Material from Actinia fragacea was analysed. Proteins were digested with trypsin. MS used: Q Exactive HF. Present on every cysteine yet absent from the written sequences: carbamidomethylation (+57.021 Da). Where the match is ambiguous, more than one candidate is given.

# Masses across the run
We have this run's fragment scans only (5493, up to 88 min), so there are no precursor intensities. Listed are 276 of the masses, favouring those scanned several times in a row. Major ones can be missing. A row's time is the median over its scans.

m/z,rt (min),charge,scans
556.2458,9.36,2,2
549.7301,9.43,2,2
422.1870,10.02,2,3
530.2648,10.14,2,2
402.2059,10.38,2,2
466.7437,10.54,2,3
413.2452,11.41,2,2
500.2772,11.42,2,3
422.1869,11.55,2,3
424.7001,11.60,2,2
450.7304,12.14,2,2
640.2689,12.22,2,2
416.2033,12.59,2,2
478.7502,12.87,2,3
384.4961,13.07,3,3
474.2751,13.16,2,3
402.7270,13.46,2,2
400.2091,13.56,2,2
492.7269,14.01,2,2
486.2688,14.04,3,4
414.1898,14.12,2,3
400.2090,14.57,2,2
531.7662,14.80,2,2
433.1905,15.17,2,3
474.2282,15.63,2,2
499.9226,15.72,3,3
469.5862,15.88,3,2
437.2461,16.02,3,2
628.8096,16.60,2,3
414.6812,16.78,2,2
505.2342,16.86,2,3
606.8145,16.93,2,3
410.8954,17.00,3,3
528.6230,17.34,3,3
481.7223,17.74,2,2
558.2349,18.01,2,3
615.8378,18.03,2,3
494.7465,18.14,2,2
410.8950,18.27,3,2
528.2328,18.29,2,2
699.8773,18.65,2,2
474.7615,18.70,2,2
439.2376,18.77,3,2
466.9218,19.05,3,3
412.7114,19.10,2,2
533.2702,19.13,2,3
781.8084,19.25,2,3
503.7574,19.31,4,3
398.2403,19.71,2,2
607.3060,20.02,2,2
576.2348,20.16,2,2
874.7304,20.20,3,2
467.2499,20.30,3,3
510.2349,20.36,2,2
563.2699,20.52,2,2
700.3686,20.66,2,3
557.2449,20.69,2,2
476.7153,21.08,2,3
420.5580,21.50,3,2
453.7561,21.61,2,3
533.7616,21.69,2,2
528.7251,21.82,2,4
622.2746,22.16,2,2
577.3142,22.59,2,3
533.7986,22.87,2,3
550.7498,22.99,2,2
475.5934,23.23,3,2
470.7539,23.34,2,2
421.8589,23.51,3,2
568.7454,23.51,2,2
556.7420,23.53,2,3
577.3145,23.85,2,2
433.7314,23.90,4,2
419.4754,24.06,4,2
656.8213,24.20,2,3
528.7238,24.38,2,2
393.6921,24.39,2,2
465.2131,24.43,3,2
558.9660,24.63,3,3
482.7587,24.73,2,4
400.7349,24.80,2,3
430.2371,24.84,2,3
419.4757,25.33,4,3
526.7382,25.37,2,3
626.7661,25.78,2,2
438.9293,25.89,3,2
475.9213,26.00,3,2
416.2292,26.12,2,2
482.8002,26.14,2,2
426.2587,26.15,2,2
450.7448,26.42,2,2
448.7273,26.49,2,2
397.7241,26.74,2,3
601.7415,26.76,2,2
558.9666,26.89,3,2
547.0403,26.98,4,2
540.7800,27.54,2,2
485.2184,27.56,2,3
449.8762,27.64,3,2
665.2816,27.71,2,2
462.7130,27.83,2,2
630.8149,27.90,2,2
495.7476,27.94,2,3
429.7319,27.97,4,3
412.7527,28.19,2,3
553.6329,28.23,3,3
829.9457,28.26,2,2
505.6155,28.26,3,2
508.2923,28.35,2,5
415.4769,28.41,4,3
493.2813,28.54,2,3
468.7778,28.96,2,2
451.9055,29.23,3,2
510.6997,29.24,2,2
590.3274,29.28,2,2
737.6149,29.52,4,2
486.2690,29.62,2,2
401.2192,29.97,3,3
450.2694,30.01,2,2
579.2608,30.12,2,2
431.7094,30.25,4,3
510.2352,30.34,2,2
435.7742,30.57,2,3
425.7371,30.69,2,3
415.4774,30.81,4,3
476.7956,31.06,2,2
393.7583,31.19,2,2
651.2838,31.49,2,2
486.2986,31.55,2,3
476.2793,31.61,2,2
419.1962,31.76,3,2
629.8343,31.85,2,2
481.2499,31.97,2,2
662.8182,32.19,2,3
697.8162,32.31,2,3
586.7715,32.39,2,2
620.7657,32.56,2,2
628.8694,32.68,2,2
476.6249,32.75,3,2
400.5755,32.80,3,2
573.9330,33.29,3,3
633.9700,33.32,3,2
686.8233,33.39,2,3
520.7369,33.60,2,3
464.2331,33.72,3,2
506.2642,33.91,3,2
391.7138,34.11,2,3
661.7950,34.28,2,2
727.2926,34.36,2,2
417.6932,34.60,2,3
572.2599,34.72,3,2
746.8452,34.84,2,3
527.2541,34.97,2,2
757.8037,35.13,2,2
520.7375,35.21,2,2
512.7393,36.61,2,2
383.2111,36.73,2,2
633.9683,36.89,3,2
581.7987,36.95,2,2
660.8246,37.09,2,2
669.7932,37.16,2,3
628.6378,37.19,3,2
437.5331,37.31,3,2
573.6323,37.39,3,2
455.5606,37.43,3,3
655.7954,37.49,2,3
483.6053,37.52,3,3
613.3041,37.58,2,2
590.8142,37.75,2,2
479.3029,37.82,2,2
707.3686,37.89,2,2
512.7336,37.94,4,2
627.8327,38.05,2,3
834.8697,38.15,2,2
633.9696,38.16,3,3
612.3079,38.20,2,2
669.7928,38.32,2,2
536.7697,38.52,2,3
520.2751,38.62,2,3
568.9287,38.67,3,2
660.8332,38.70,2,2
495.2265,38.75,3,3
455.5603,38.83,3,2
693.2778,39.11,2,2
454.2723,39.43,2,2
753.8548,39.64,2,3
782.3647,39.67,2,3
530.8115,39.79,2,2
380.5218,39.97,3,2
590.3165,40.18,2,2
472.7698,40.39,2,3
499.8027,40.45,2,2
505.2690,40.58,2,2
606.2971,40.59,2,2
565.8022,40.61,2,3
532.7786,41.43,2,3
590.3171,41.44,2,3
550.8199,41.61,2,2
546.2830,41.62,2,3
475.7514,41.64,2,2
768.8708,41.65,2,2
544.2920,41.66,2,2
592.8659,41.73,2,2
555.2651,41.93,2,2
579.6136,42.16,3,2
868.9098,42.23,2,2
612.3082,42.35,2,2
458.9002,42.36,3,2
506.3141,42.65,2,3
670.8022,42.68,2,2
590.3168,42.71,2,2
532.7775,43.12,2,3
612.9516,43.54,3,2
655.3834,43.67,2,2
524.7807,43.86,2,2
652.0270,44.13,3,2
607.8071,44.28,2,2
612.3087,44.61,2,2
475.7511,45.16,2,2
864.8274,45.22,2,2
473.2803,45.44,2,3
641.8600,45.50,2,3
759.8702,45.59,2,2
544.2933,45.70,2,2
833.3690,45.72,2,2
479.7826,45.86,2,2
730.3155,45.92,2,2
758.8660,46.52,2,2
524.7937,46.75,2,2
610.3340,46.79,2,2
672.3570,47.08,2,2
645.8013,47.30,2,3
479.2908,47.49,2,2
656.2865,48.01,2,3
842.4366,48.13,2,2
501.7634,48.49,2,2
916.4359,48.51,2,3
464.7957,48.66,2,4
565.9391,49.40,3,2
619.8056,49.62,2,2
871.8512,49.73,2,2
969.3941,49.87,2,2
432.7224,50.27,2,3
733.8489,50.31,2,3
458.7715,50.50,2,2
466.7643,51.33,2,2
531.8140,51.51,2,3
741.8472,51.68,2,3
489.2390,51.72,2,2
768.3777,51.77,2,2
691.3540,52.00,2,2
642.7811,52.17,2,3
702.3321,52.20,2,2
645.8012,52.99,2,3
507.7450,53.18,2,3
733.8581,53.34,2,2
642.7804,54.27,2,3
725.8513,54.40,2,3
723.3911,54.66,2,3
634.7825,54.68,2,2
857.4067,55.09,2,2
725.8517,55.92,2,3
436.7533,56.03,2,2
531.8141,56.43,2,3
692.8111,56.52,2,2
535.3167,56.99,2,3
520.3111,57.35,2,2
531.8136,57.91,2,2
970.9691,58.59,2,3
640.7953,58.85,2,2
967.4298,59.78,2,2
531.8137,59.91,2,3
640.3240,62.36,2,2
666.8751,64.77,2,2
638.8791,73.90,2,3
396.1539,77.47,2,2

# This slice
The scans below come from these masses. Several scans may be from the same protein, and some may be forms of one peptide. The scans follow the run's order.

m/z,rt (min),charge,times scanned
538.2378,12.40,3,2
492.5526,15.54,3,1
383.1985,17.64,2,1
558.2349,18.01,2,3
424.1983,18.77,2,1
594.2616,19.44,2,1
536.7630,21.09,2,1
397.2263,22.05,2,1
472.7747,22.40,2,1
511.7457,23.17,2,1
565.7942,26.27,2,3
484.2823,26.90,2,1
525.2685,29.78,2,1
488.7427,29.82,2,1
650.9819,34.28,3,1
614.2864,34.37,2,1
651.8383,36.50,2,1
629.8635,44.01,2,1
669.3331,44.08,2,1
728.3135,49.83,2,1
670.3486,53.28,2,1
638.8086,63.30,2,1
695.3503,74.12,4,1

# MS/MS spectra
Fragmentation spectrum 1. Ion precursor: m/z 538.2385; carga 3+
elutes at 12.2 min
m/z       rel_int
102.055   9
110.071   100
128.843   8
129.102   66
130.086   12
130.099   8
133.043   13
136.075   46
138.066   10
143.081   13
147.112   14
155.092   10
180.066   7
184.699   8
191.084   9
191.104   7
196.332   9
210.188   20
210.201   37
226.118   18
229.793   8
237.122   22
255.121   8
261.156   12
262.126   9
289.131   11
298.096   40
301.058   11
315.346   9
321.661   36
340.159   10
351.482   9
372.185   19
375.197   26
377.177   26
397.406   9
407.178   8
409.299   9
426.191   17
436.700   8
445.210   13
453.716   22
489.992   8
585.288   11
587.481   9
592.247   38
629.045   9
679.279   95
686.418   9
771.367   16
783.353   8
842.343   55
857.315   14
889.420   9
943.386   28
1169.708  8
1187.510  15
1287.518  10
Explained peaks: 110.071: H immonium; 679.279: y_7; 129.102: y_1-H2O; 842.343: y_8; 136.075: Y immonium; 298.096: b_2; 592.247: y_6; 943.386: y_9; 377.177: b_6-H2O^2; 375.197: y_4; 426.191: b_3; 771.367: b_6; 1187.510: y_11; 147.112: y_1; 133.043: C(cam) immonium; 130.086: y_1-NH3; 261.156: y_2; 289.131: internal-CK; 262.126: b_4^2
Best match: HCKPFTYSGCGGNK, firm

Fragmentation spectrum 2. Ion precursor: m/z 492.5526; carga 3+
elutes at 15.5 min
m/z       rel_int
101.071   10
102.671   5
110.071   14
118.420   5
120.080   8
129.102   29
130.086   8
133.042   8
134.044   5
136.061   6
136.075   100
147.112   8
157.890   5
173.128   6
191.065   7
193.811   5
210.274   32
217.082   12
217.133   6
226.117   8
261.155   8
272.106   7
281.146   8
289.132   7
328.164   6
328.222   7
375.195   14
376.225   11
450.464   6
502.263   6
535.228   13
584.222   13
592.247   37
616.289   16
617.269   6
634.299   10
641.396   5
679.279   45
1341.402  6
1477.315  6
Compared with scan 1, the neutral mass is about 137.06 Da lighter. The peaks in common include scan 1's y_1, y_2, y_4, y_6 and y_7. Moved by the same mass: scan 1's b_3 to 289.132 (b_2 here), b_6 to 634.299 (b_5 here).
Explained peaks: 136.075: Y immonium; 679.279: y_7; 592.247: y_6; 129.102: y_1-H2O; 616.289: b_5-H2O; 375.195: y_4; 535.228: y_5; 634.299: b_5; 261.155: y_2; 133.042: a_1; 147.112: y_1; 120.080: F immonium; 130.086: y_1-NH3; 272.106: b_2-NH3; 289.132: b_2; 617.269: b_5-NH3
Best match: CKPFTYSGCGGNK, firm

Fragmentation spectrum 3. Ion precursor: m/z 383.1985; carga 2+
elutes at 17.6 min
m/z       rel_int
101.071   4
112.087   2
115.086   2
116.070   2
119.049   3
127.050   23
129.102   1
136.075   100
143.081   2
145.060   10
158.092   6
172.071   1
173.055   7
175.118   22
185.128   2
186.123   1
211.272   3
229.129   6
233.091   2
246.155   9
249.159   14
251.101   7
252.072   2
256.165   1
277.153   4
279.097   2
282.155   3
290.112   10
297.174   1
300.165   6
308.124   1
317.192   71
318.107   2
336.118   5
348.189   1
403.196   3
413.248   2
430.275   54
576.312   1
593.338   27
Explained peaks: 136.075: Y immonium; 317.192: y_3; 430.275: y_4; 593.338: y_5; 175.118: y_1; 249.159: internal-YL-CO; 145.060: a_2; 246.155: y_2; 173.055: b_2; 251.101: internal-DY-CO; 229.129: y_2-NH3; 300.165: y_3-NH3; 158.092: y_1-NH3; 336.118: b_3; 277.153: internal-YL; 115.086: internal-AA-CO; 185.128: internal-LA; 279.097: internal-DY; 112.087: R-NH3 immonium; 318.107: b_3-H2O; 143.081: internal-AA; 413.248: y_4-NH3; 308.124: a_3; 576.312: y_5-NH3; 348.189: internal-YLA; 297.174: y_5^2; 256.165: internal-LAA
Best match: GDYLAAR, good

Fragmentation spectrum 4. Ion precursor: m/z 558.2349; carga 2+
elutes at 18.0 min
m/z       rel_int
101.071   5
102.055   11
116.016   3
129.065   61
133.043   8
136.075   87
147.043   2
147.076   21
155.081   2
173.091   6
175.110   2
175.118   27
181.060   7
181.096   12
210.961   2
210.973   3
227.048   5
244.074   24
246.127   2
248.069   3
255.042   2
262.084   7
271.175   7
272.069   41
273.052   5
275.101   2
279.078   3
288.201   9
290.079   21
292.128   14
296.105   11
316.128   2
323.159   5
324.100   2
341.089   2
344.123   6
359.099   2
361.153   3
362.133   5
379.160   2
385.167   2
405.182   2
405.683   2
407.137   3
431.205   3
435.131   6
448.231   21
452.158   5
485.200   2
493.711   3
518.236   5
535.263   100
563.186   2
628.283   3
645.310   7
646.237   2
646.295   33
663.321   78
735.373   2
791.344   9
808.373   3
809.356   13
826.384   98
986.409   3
Explained peaks: -
Best match: no reliable match

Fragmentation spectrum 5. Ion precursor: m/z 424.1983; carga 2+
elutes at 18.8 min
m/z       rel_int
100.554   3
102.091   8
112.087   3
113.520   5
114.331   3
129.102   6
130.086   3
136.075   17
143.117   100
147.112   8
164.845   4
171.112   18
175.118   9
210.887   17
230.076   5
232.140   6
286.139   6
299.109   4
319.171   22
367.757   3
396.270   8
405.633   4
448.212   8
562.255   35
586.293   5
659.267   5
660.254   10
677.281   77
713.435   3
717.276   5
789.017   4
Explained peaks: 143.117: a_2; 677.281: y_6; 562.255: y_5; 319.171: y_3; 171.112: b_2; 660.254: y_6-NH3; 175.118: y_1; 448.212: y_4; 286.139: b_3; 232.140: y_2; 659.267: y_6-H2O; 230.076: internal-DN; 112.087: R-NH3 immonium
Best match: GIDNESGR, firm

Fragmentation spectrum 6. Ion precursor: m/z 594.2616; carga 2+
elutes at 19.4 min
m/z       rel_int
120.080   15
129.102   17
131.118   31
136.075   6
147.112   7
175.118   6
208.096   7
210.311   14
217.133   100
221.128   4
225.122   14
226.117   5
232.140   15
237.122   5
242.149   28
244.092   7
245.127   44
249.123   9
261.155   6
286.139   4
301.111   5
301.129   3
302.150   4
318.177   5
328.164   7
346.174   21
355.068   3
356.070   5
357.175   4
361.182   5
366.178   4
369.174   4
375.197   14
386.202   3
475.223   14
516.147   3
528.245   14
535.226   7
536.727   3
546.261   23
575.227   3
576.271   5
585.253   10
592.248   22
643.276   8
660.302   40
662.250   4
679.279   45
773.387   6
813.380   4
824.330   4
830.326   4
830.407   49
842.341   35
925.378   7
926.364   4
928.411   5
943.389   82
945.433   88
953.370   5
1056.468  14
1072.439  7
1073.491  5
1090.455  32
Compared with scan 2, the neutral mass is about 288.13 Da lighter. Shared peaks include that scan's y_1, y_2, y_4, y_5, y_6 and y_7. Shifted by that mass: that scan's b_5 to 346.174 (b_3 here).
Explained peaks: 217.133: a_2; 943.389: y_9; 679.279: y_7; 245.127: b_2; 842.341: y_8; 1090.455: y_10; 592.248: y_6; 346.174: b_3; 129.102: y_1-H2O; 120.080: F immonium; 375.197: y_4; 585.253: precursor-H2O^2; 249.123: internal-FT; 328.164: b_3-H2O; 147.112: y_1; 925.378: y_9-H2O; 535.226: y_5; 1072.439: y_10-H2O; 136.075: Y immonium; 261.155: y_2; 318.177: y_3; 926.364: y_9-NH3; 824.330: y_8-H2O; 221.128: internal-FT-CO; 662.250: y_7-NH3; 536.727: y_10-H2O^2; 575.227: y_6-NH3
Best match: PFTYSGCGGNK, firm

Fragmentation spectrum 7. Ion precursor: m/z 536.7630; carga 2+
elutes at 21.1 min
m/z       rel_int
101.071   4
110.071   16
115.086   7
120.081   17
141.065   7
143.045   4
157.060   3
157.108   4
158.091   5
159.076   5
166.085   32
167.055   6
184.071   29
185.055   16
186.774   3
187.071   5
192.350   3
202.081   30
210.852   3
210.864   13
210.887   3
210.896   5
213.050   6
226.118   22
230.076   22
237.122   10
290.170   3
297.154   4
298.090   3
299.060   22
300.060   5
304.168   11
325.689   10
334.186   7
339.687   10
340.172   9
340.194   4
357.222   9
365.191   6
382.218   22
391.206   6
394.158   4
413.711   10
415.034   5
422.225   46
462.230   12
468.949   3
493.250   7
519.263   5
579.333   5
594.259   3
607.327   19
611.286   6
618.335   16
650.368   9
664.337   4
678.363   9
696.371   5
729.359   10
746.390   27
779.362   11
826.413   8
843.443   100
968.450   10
Explained peaks: 843.443: y_7; 422.225: y_7^2; 166.085: y_1; 202.081: a_2; 746.390: y_6; 226.118: internal-PQ; 382.218: internal-PQR; 230.076: b_2; 607.327: internal-PQRPQ; 120.081: F immonium; 618.335: y_5; 462.230: y_4; 237.122: y_2; 729.359: y_6-NH3; 413.711: y_7-NH3^2; 678.363: internal-PQRPQA; 826.413: y_7-NH3; 611.286: b_5; 213.050: b_2-NH3; 101.071: Q immonium; 297.154: internal-PQA; 594.259: b_5-NH3
Best match: NDPQRPQAF, firm

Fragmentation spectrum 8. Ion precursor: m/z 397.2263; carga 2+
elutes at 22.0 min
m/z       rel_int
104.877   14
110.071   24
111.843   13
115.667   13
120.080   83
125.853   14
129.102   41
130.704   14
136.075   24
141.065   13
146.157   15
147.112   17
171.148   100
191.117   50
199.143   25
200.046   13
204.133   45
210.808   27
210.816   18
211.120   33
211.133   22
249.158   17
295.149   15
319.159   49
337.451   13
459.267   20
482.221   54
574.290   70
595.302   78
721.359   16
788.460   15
Explained peaks: 171.148: a_2; 595.302: y_5; 482.221: y_4; 319.159: y_3; 204.133: y_2; 129.102: y_1-H2O; 199.143: b_2; 136.075: Y immonium; 147.112: y_1
Best match: VVLYDGK, firm

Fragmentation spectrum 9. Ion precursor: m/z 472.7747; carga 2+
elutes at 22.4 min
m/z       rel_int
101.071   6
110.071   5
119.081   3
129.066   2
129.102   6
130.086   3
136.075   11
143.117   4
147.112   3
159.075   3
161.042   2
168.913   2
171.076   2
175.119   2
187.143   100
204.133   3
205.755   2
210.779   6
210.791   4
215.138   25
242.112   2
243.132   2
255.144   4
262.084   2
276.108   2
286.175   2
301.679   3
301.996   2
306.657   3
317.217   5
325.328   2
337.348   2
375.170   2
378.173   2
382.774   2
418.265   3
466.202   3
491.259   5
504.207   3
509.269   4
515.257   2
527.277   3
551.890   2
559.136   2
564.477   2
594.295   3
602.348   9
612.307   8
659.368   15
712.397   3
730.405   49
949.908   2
Explained peaks: 187.143: a_2; 730.405: y_8; 215.138: b_2; 659.368: y_7; 602.348: y_6; 101.071: internal-AG-CO; 129.102: y_1-H2O; 317.217: y_3; 509.269: b_6-H2O; 147.112: y_1; 204.133: y_2; 301.679: y_6^2; 418.265: y_4; 712.397: y_8-H2O; 527.277: b_6; 130.086: y_1-NH3; 286.175: b_3; 242.112: internal-GPS; 129.066: internal-AG
Best match: TLAGPSTLGK, firm

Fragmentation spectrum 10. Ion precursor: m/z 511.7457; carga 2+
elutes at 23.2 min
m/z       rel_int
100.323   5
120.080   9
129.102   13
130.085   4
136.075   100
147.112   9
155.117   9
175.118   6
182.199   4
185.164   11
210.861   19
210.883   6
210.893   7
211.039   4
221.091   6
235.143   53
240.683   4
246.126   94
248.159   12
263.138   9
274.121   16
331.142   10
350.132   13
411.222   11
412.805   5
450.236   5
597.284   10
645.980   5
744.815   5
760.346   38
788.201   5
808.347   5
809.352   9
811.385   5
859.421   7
Explained peaks: 136.075: Y immonium; 235.143: a_2; 760.346: y_6; 129.102: y_1-H2O; 350.132: internal-YGE; 248.159: y_2; 411.222: y_3; 597.284: y_5; 147.112: y_1; 263.138: b_2; 859.421: y_7; 221.091: internal-YG; 130.085: y_1-NH3
Best match: YVYGEYTK, firm

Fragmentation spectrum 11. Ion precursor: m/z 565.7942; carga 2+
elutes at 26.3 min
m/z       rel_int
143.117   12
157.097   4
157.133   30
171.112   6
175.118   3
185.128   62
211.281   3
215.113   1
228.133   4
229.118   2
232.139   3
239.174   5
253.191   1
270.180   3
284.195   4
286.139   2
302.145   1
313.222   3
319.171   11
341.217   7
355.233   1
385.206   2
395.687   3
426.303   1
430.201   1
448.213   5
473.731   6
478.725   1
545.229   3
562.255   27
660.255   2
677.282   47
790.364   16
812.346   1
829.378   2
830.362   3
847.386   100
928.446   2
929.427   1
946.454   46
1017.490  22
Against scan 5, this peptide measures about 283.19 Da heavier. The peaks in common include that scan's y_1, y_2, y_3, y_4, y_5 and y_6.
Explained peaks: 847.386: y_8; 185.128: b_2; 677.282: y_6; 946.454: y_9; 157.133: a_2; 562.255: y_5; 1017.490: y_10; 790.364: y_7; 143.117: internal-AV-CO; 319.171: y_3; 341.217: b_4; 473.731: y_9^2; 171.112: internal-AV; 448.213: y_4; 284.195: b_3; 157.097: internal-VG; 228.133: internal-AVG; 313.222: a_4; 830.362: y_8-NH3; 175.118: y_1; 232.139: y_2; 395.687: y_7^2; 545.229: y_5-NH3; 270.180: internal-VGI; 385.206: internal-VGID; 660.255: y_6-NH3; 286.139: internal-GID; 829.378: y_8-H2O; 229.118: internal-ID; 928.446: y_9-H2O; 929.427: y_9-NH3; 302.145: y_3-NH3; 215.113: y_2-NH3; 430.201: y_4-H2O
Best match: IAVGIDNESGR, firm

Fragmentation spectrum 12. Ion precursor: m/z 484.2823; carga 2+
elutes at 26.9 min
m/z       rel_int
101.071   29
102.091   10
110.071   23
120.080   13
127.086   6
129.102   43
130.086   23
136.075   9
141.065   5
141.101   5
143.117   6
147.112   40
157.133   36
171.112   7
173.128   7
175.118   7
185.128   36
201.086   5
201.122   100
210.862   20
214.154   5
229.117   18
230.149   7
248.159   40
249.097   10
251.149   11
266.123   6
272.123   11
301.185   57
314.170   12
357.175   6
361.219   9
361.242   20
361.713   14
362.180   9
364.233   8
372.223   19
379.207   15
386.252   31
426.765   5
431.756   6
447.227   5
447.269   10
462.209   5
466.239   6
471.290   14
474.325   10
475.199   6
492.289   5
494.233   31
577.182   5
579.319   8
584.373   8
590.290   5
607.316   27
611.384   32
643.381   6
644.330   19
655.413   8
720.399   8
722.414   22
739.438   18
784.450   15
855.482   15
Explained peaks: 201.122: a_2; 129.102: y_1-H2O; 248.159: y_2; 147.112: y_1; 611.384: y_5; 494.233: b_4; 101.071: Q immonium; 607.316: b_5; 110.071: H immonium; 130.086: y_1-NH3; 722.414: y_6-NH3; 361.242: y_3; 229.117: b_2; 739.438: y_6; 379.207: internal-LQH; 361.713: y_6-NH3^2; 251.149: internal-HI; 474.325: y_4; 361.219: y_6-H2O^2; 579.319: a_5; 720.399: b_6; 364.233: internal-HII; 230.149: y_2-H2O; 266.123: internal-QH; 357.175: b_3; 466.239: a_4; 492.289: internal-LQHI; 426.765: y_7^2; 590.290: b_5-NH3
Best match: DLQHIITK, firm

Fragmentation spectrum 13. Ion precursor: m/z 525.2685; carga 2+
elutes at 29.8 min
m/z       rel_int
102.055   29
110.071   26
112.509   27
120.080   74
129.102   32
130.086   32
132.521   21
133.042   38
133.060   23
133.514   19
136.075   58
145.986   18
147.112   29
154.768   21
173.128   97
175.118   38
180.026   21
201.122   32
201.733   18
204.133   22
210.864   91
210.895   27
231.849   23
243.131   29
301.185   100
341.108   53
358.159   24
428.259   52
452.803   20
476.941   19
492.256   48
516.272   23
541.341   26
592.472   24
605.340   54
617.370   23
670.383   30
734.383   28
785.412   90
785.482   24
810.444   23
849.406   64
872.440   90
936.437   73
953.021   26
Explained peaks: 173.128: a_2; 785.412: y_7-CH4SO; 872.440: y_8-CH4SO; 936.437: y_8; 849.406: y_7; 605.340: y_5; 428.259: y_4-CH4SO; 492.256: y_4; 175.118: y_1; 201.122: b_2; 670.383: y_6-CH4SO; 102.055: E immonium; 734.383: y_6; 541.341: y_5-CH4SO; 358.159: internal-DEL
Best match: LSDELAM(ox)VR, firm

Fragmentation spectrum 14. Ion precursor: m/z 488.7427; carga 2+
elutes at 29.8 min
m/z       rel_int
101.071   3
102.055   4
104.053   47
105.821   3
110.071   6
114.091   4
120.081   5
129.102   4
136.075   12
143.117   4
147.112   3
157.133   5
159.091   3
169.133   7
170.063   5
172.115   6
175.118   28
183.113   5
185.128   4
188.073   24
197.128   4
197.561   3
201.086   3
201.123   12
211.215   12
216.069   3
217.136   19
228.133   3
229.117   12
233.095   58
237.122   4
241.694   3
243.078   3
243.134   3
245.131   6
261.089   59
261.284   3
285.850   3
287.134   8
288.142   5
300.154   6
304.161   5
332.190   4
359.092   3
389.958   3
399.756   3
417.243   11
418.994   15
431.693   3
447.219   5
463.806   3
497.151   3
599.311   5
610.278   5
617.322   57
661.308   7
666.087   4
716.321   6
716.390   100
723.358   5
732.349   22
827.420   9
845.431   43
Explained peaks: 716.390: y_6; 261.089: b_2; 233.095: a_2; 617.322: y_5; 104.053: M immonium; 845.431: y_7; 175.118: y_1; 201.123: internal-EV-CO; 229.117: internal-EV; 417.243: y_3; 827.420: y_7-H2O; 287.134: y_2-NH3; 300.154: internal-VEA; 157.133: internal-AL-CO; 599.311: y_5-H2O; 304.161: y_2; 185.128: internal-AL; 102.055: E immonium; 201.086: internal-EA; 243.078: b_2-H2O; 243.134: internal-LE
Best match: MEVEALER, firm

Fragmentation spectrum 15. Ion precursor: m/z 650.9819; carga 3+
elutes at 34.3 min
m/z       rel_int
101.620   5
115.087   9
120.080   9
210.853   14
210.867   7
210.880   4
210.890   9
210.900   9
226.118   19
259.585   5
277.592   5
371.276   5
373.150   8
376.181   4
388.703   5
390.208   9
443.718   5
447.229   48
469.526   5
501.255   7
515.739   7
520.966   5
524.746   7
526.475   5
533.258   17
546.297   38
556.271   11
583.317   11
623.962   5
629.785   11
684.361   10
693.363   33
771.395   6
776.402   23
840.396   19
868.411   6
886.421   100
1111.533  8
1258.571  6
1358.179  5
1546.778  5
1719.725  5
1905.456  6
Explained peaks: 886.421: b_8; 447.229: y_5; 546.297: y_6; 693.363: y_7; 776.402: y_8-CH4SO; 226.118: internal-PQ; 840.396: y_8; 533.258: y_10^2; 629.785: b_11^2; 556.271: b_10^2; 684.361: b_6; 390.208: y_4; 120.080: F immonium; 1111.533: b_10; 373.150: internal-PQM(ox); 524.746: y_10-NH3^2; 771.395: b_7; 1258.571: b_11; 868.411: b_8-H2O; 443.718: b_8^2
Best match: R(me)PSELSSDPQM(ox)FVGGASR, speculative / RPSE(me)LSSDPQM(ox)FVGGASR, speculative
The fragments leave the site open.

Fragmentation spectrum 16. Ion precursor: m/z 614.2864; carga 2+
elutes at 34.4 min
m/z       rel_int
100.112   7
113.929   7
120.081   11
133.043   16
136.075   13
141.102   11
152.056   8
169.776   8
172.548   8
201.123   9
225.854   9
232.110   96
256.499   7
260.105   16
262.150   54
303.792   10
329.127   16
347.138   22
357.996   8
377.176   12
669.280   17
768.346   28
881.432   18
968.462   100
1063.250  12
Explained peaks: 968.462: y_8; 232.110: a_2; 262.150: y_2; 768.346: y_6; 347.138: b_3; 881.432: y_7; 669.280: y_5; 329.127: b_3-H2O; 133.043: a_1; 260.105: b_2; 136.075: Y immonium; 377.176: y_3; 201.123: internal-SL
Best match: CVSLVEYDSR, firm

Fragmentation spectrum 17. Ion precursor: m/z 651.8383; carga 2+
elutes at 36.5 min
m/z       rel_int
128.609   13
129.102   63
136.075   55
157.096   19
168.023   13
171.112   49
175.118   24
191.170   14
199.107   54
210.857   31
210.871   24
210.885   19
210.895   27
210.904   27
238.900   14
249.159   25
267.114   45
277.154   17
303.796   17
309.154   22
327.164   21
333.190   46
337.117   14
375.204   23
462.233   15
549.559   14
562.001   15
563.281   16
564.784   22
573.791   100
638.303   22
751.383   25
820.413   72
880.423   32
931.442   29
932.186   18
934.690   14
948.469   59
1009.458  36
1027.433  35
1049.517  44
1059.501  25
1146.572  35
Explained peaks: 573.791: y_10^2; 820.413: y_7; 129.102: a_2; 948.469: y_8; 333.190: y_2; 1049.517: y_9; 1146.572: y_10; 931.442: y_8-NH3; 564.784: y_10-H2O^2; 309.154: internal-PTQ-H2O; 327.164: internal-PTQ; 157.096: b_2; 563.281: y_4; 462.233: y_3
Best match: GVPTQSGITEWK, firm

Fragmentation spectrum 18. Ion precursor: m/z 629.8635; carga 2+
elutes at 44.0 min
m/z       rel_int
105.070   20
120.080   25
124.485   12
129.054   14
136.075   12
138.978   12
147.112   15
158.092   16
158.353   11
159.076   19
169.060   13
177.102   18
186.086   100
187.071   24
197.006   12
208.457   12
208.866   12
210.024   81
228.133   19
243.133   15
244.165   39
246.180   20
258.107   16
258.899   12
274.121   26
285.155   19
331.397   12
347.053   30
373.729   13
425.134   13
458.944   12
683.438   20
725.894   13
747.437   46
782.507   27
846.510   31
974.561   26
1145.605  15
Explained peaks: 186.086: b_2; 747.437: y_6; 846.510: y_7; 782.507: y_7-CH4SO; 974.561: y_8; 683.438: y_6-CH4SO; 246.180: y_2; 285.155: b_3; 158.092: a_2; 147.112: y_1; 169.060: b_2-NH3
Best match: ANVQVLM(ox)QIVK, firm

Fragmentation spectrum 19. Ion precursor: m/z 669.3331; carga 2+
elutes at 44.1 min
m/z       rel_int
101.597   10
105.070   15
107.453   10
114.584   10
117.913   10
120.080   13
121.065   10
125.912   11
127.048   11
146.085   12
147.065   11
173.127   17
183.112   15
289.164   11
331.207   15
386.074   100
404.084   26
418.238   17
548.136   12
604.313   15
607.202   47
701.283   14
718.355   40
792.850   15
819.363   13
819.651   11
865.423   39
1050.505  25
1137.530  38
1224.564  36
Explained peaks: 718.355: y_6; 865.423: y_7; 1137.530: y_10; 1224.564: y_11; 1050.505: y_9; 418.238: y_4; 173.127: a_2; 331.207: y_3; 183.112: b_2-H2O; 604.313: y_5; 120.080: F immonium
Best match: ISSGQFNWSGVR, firm

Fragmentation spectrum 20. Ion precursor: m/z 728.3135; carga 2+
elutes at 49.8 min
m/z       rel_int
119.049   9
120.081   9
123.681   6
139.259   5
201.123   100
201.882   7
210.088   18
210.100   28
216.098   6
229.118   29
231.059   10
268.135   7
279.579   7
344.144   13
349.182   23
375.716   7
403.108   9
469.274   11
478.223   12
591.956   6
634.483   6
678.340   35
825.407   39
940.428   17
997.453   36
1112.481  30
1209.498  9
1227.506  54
Explained peaks: 201.123: a_2; 1227.506: y_11; 825.407: y_7; 997.453: y_9; 678.340: y_6; 1112.481: y_10; 229.118: b_2; 349.182: y_3; 940.428: y_8; 344.144: b_3; 478.223: y_4; 231.059: internal-DD; 403.108: internal-DDGD; 120.081: F immonium; 1209.498: y_11-H2O
Best match: DLDDGDFSLESSR, firm

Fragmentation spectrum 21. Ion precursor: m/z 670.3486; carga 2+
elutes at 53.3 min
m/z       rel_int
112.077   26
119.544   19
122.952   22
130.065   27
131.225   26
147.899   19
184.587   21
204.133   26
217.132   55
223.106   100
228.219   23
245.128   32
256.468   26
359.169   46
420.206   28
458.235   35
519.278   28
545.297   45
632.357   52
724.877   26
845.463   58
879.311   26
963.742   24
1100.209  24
Explained peaks: 223.106: a_2; 845.463: y_8; 217.132: internal-PF-CO; 632.357: y_6; 359.169: internal-PFN; 545.297: y_10^2; 458.235: internal-PFNV; 245.128: internal-PF; 519.278: y_5; 420.206: y_4; 204.133: y_2
Best match: SYPFNVIVTDGK, firm

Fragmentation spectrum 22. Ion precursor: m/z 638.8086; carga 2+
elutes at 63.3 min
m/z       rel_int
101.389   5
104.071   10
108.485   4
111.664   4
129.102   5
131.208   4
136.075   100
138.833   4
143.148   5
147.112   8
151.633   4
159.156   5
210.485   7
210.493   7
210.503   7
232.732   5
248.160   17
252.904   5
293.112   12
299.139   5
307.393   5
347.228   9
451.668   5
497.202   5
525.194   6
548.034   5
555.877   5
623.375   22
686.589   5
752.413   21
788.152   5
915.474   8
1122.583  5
Explained peaks: 136.075: Y immonium; 623.375: y_5; 752.413: y_6; 248.160: y_2; 293.112: internal-YE; 347.228: y_3; 147.112: y_1; 915.474: y_7; 525.194: b_4; 129.102: y_1-H2O; 497.202: a_4
Best match: (pyro)-QSYYEYLVTK, firm

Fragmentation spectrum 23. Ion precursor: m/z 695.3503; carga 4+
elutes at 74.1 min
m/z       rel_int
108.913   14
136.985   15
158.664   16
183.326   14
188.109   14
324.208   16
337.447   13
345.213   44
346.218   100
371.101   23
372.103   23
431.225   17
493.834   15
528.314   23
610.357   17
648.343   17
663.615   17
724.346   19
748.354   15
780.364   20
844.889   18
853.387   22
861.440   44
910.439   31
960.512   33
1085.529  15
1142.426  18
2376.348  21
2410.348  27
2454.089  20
Explained peaks: -
Best match: not identified

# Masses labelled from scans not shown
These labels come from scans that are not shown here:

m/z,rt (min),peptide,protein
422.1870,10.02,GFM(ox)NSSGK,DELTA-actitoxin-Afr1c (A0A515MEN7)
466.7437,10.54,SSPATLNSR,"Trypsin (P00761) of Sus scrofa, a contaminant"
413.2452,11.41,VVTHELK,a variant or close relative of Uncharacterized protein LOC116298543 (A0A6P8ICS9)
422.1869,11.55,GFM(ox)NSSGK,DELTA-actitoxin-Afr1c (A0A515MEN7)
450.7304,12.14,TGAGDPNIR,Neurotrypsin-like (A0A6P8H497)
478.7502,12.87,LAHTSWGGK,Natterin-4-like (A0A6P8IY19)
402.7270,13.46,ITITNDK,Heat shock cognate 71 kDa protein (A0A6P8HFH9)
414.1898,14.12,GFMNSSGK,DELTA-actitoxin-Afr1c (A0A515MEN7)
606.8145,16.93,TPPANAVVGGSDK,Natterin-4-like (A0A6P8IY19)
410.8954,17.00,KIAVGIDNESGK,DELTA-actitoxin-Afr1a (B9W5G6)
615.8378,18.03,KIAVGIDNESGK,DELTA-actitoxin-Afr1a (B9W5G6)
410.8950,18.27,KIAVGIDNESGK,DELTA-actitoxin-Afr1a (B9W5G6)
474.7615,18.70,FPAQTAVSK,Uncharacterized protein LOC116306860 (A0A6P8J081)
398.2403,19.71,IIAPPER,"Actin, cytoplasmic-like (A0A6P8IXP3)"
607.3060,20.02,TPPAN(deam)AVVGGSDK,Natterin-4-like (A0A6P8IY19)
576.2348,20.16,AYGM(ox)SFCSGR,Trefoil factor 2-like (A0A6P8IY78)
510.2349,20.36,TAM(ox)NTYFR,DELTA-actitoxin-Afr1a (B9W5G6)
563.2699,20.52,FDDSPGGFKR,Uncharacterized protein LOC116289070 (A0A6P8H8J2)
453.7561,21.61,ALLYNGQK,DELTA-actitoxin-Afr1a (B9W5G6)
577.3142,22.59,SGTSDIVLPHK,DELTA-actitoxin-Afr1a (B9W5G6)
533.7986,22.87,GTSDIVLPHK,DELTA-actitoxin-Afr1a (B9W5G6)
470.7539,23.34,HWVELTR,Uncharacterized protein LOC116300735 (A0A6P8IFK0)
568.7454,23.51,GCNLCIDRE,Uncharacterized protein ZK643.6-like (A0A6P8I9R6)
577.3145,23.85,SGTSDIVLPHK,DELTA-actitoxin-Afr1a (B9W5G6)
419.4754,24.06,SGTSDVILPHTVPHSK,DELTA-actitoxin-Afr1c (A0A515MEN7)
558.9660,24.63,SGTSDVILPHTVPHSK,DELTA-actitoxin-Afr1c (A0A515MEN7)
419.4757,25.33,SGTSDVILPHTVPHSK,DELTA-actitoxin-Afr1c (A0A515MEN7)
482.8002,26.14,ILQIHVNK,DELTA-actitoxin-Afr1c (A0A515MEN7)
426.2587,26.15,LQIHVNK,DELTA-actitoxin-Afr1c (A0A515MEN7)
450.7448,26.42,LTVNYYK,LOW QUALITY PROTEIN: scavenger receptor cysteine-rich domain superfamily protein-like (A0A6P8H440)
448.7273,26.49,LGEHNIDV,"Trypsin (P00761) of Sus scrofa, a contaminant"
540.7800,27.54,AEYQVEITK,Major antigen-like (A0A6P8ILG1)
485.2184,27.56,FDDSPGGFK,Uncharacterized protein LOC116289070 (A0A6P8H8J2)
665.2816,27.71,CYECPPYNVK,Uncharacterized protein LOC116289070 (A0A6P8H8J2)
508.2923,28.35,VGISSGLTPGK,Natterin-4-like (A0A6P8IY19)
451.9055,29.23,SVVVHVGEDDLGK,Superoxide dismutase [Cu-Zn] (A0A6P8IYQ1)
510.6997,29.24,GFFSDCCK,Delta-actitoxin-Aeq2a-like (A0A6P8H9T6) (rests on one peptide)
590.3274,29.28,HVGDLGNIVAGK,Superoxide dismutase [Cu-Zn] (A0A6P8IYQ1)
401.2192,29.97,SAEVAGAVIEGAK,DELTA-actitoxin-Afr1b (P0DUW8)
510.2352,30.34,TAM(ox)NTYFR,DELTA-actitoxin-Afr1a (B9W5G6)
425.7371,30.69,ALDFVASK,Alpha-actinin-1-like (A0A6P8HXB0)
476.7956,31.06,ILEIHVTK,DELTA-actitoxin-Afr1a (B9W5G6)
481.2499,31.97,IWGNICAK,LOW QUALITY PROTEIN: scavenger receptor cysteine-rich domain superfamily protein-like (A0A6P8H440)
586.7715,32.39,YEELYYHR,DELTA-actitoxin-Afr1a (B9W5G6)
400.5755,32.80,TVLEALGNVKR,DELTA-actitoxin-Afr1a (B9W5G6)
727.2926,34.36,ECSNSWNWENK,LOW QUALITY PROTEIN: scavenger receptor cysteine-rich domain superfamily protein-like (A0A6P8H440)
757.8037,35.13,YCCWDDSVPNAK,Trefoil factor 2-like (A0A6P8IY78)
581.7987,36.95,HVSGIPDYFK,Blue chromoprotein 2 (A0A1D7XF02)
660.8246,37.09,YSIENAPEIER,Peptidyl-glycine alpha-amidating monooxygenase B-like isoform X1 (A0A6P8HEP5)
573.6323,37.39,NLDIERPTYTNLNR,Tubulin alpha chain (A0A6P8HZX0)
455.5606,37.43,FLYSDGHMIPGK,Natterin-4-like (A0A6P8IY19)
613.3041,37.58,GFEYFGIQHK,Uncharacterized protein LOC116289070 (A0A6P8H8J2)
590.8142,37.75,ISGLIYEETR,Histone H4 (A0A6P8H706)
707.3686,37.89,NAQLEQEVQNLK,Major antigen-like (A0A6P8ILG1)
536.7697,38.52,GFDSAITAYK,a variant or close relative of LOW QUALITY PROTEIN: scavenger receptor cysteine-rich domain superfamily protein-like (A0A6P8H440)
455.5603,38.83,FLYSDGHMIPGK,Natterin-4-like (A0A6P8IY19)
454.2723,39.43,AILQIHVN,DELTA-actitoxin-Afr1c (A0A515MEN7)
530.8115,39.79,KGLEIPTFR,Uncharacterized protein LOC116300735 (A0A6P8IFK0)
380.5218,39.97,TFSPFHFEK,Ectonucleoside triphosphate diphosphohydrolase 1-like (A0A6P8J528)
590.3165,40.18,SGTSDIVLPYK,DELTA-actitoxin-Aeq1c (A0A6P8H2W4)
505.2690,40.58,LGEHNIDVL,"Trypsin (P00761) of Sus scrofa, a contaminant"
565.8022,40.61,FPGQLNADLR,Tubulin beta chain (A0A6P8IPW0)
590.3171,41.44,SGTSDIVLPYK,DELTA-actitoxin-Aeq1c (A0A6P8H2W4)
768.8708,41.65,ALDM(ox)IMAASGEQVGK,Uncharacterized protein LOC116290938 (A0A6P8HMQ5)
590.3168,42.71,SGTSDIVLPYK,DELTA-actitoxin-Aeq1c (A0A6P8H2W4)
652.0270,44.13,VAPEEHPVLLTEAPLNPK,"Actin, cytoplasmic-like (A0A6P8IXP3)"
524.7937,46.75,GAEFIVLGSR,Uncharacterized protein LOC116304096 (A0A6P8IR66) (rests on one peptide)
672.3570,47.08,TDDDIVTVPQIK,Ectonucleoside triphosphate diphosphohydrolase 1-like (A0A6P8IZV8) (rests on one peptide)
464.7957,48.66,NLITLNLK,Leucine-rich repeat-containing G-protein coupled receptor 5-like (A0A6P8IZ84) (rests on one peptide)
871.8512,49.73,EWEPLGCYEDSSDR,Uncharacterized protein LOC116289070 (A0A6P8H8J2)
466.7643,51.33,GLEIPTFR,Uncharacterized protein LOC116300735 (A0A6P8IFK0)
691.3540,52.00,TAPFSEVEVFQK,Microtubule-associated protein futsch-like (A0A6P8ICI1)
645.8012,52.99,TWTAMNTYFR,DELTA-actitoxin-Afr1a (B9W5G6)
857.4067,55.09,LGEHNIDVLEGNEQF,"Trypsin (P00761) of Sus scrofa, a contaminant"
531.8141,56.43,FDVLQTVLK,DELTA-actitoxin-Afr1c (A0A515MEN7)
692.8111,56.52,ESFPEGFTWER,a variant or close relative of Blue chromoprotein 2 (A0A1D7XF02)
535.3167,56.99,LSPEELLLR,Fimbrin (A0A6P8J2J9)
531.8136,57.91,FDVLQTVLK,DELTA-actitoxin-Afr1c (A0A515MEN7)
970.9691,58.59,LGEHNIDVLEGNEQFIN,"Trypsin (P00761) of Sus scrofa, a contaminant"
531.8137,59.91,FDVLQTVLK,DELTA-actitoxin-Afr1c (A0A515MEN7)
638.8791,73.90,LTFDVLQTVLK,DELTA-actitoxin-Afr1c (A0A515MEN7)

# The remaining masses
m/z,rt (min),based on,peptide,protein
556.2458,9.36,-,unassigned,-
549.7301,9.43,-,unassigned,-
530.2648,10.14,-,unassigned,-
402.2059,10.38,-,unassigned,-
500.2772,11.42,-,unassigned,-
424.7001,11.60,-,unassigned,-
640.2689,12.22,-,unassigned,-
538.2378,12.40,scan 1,HCKPFTYSGCGGNK,KappaPI-actitoxin-Avd3e-like (A0A6P8HTQ4)
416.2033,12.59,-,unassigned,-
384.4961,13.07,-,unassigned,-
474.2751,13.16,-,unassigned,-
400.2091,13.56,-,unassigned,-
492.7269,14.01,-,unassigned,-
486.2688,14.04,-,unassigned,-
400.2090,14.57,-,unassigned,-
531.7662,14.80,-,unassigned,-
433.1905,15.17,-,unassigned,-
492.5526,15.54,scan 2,CKPFTYSGCGGNK,KappaPI-actitoxin-Avd3e-like (A0A6P8HTQ4)
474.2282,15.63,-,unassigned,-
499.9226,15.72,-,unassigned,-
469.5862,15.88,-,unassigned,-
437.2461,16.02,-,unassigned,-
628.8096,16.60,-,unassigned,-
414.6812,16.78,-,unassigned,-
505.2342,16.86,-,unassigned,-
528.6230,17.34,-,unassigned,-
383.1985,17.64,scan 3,GDYLAAR,Peptidyl-glycine alpha-amidating monooxygenase B-like isoform X1 (A0A6P8HEP5)
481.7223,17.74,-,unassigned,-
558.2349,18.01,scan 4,unassigned,-
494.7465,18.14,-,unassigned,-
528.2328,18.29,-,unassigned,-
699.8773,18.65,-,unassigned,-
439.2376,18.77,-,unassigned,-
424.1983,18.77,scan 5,GIDNESGR,DELTA-actitoxin-Afr1e (A0A515MEM9)
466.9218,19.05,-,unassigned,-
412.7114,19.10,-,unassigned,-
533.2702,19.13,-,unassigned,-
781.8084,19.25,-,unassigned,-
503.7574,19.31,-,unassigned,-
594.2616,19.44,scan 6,PFTYSGCGGNK,KappaPI-actitoxin-Avd3e-like (A0A6P8HTQ4)
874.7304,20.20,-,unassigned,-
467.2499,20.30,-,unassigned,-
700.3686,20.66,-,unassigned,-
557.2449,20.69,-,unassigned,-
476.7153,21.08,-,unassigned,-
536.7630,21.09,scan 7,NDPQRPQAF,Peptidyl-glycine alpha-amidating monooxygenase B-like isoform X1 (A0A6P8HEP5)
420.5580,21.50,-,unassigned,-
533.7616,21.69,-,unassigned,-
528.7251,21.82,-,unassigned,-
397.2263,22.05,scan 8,VVLYDGK,Actin-interacting protein 1 (A0A6P8ICY5)
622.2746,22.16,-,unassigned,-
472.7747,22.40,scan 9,TLAGPSTLGK,PC3-like endoprotease variant B (A0A6P8ITN1)
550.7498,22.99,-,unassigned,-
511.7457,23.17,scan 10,YVYGEYTK,Uncharacterized protein LOC116297518 (A0A6P8I943)
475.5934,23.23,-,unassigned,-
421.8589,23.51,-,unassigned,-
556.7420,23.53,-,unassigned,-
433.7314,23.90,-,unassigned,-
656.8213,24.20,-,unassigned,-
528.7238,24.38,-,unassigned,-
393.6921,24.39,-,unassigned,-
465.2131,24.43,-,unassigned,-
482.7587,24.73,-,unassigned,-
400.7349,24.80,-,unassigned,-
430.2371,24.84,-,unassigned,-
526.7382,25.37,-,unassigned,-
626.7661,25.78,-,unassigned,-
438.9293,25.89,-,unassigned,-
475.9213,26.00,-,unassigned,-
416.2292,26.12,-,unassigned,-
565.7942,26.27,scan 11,IAVGIDNESGR,DELTA-actitoxin-Afr1e (A0A515MEM9)
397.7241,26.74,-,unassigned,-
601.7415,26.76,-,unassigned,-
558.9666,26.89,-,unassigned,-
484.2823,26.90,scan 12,DLQHIITK,PC3-like endoprotease variant B (A0A6P8ITN1)
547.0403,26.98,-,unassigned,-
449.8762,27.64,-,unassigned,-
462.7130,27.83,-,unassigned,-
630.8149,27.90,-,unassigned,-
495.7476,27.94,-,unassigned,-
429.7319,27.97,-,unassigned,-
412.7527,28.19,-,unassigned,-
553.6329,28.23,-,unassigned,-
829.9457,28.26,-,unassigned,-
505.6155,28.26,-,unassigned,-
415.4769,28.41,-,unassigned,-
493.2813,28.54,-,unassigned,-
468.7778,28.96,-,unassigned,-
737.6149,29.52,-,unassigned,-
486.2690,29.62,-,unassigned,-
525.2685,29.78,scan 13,LSDELAM(ox)VR,Major antigen-like (A0A6P8ILG1)
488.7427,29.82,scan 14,MEVEALER,Major antigen-like (A0A6P8ILG1)
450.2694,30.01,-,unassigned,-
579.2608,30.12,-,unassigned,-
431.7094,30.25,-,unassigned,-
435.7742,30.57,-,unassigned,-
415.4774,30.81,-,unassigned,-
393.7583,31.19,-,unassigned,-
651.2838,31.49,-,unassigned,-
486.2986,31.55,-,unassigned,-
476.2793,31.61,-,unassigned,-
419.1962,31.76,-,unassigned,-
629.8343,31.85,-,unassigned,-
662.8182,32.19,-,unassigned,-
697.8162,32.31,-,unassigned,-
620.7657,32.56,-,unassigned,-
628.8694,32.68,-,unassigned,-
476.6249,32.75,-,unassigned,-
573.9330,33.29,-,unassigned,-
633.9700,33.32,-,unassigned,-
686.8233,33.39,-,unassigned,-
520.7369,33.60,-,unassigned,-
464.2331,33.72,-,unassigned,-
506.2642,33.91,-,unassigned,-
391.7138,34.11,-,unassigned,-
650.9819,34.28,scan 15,R(me)PSELSSDPQM(ox)FVGGASR (only a guess),"Calpain-B-like isoform X1 (A0A6P8HTG6), if the peptide is right"
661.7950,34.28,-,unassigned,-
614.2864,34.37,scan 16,CVSLVEYDSR,Uncharacterized protein LOC116307677 (A0A6P8J7L6)
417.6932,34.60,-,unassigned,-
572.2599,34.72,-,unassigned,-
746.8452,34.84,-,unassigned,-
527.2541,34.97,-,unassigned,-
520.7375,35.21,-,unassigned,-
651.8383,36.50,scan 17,GVPTQSGITEWK,Uncharacterized protein LOC116303545 (A0A6P8IPJ7)
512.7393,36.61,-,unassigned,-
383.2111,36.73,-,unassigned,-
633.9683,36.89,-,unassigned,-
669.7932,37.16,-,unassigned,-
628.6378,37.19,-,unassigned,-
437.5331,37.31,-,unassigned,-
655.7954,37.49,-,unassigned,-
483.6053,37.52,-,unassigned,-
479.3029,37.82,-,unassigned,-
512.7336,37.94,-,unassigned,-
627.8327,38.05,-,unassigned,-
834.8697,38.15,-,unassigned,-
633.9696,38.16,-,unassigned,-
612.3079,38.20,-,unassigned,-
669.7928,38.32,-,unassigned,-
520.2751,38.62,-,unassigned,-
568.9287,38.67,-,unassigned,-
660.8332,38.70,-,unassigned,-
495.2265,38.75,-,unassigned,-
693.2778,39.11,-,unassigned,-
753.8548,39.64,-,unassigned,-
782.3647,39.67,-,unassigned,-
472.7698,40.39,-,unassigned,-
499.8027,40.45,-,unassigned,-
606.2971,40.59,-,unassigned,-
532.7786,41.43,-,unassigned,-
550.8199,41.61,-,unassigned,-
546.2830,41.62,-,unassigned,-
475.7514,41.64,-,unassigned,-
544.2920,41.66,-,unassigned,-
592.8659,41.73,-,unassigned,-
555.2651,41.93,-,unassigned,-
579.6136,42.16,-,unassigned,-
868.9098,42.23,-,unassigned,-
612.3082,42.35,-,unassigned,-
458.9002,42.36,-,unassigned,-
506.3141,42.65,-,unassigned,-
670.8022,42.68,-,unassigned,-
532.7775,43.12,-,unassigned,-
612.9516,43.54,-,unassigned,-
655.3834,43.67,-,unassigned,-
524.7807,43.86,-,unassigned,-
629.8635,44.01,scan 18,ANVQVLM(ox)QIVK,Uncharacterized protein LOC116288380 (A0A6P8H6A4)
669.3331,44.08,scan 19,ISSGQFNWSGVR,a variant or close relative of Uncharacterized protein LOC116297769 isoform X2 (A0A6P8I293)
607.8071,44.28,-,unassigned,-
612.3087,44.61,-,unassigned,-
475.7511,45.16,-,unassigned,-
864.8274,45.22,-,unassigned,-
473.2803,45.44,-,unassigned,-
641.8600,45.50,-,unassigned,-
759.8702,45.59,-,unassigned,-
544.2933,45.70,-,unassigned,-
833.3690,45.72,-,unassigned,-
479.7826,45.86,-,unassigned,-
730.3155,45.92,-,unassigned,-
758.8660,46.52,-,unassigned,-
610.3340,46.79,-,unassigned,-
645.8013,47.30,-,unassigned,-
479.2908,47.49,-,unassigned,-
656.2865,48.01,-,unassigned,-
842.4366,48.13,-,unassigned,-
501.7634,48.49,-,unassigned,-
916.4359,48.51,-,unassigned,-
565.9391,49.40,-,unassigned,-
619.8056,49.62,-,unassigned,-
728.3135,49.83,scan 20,DLDDGDFSLESSR,Calpain-B-like isoform X1 (A0A6P8HTG6)
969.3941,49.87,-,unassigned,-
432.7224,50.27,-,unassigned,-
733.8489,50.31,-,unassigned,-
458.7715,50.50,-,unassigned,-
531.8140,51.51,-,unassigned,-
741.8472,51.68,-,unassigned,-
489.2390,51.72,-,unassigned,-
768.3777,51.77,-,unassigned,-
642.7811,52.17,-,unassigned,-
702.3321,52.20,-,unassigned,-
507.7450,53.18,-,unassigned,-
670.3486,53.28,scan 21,SYPFNVIVTDGK,Uncharacterized protein LOC116298287 (A0A6P8I3U7)
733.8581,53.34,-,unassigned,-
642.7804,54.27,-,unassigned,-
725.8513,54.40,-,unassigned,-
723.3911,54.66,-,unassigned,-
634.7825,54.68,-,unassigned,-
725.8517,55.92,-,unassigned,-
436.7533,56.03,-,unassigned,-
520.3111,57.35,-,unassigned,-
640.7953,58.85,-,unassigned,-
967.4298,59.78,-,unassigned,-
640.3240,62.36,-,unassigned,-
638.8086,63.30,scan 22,(pyro)-QSYYEYLVTK,Ectonucleoside triphosphate diphosphohydrolase 1-like (A0A6P8J528)
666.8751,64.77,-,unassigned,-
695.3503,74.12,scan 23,unassigned,-
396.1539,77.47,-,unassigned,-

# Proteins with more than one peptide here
- Scans 1, 2 and 6: 3 peptides of KappaPI-actitoxin-Avd3e-like (LOC116295041, A0A6P8HTQ4, Actinia tenebrosa). These scans cover residues 105-118 of its 136 residues.
- Scans 3 and 7: 2 peptides of Peptidyl-glycine alpha-amidating monooxygenase B-like isoform X1 (LOC116290559, A0A6P8HEP5, Actinia tenebrosa). These scans cover residues 261-269 and 281-287 of its 696 residues.
- Scans 5 and 11: 2 peptides of DELTA-actitoxin-Afr1e (A0A515MEM9, Actinia fragacea). These scans cover residues 33-43 of its 179 residues.
- Scans 9 and 12: 2 peptides of PC3-like endoprotease variant B (LOC116304938, A0A6P8ITN1, Actinia tenebrosa). These scans cover residues 287-296 and 421-428 of its 695 residues.
- Scans 13 and 14: 2 peptides of Major antigen-like (LOC116302485, A0A6P8ILG1, Actinia tenebrosa). These scans cover residues 118-126 and 1361-1368 of its 2835 residues.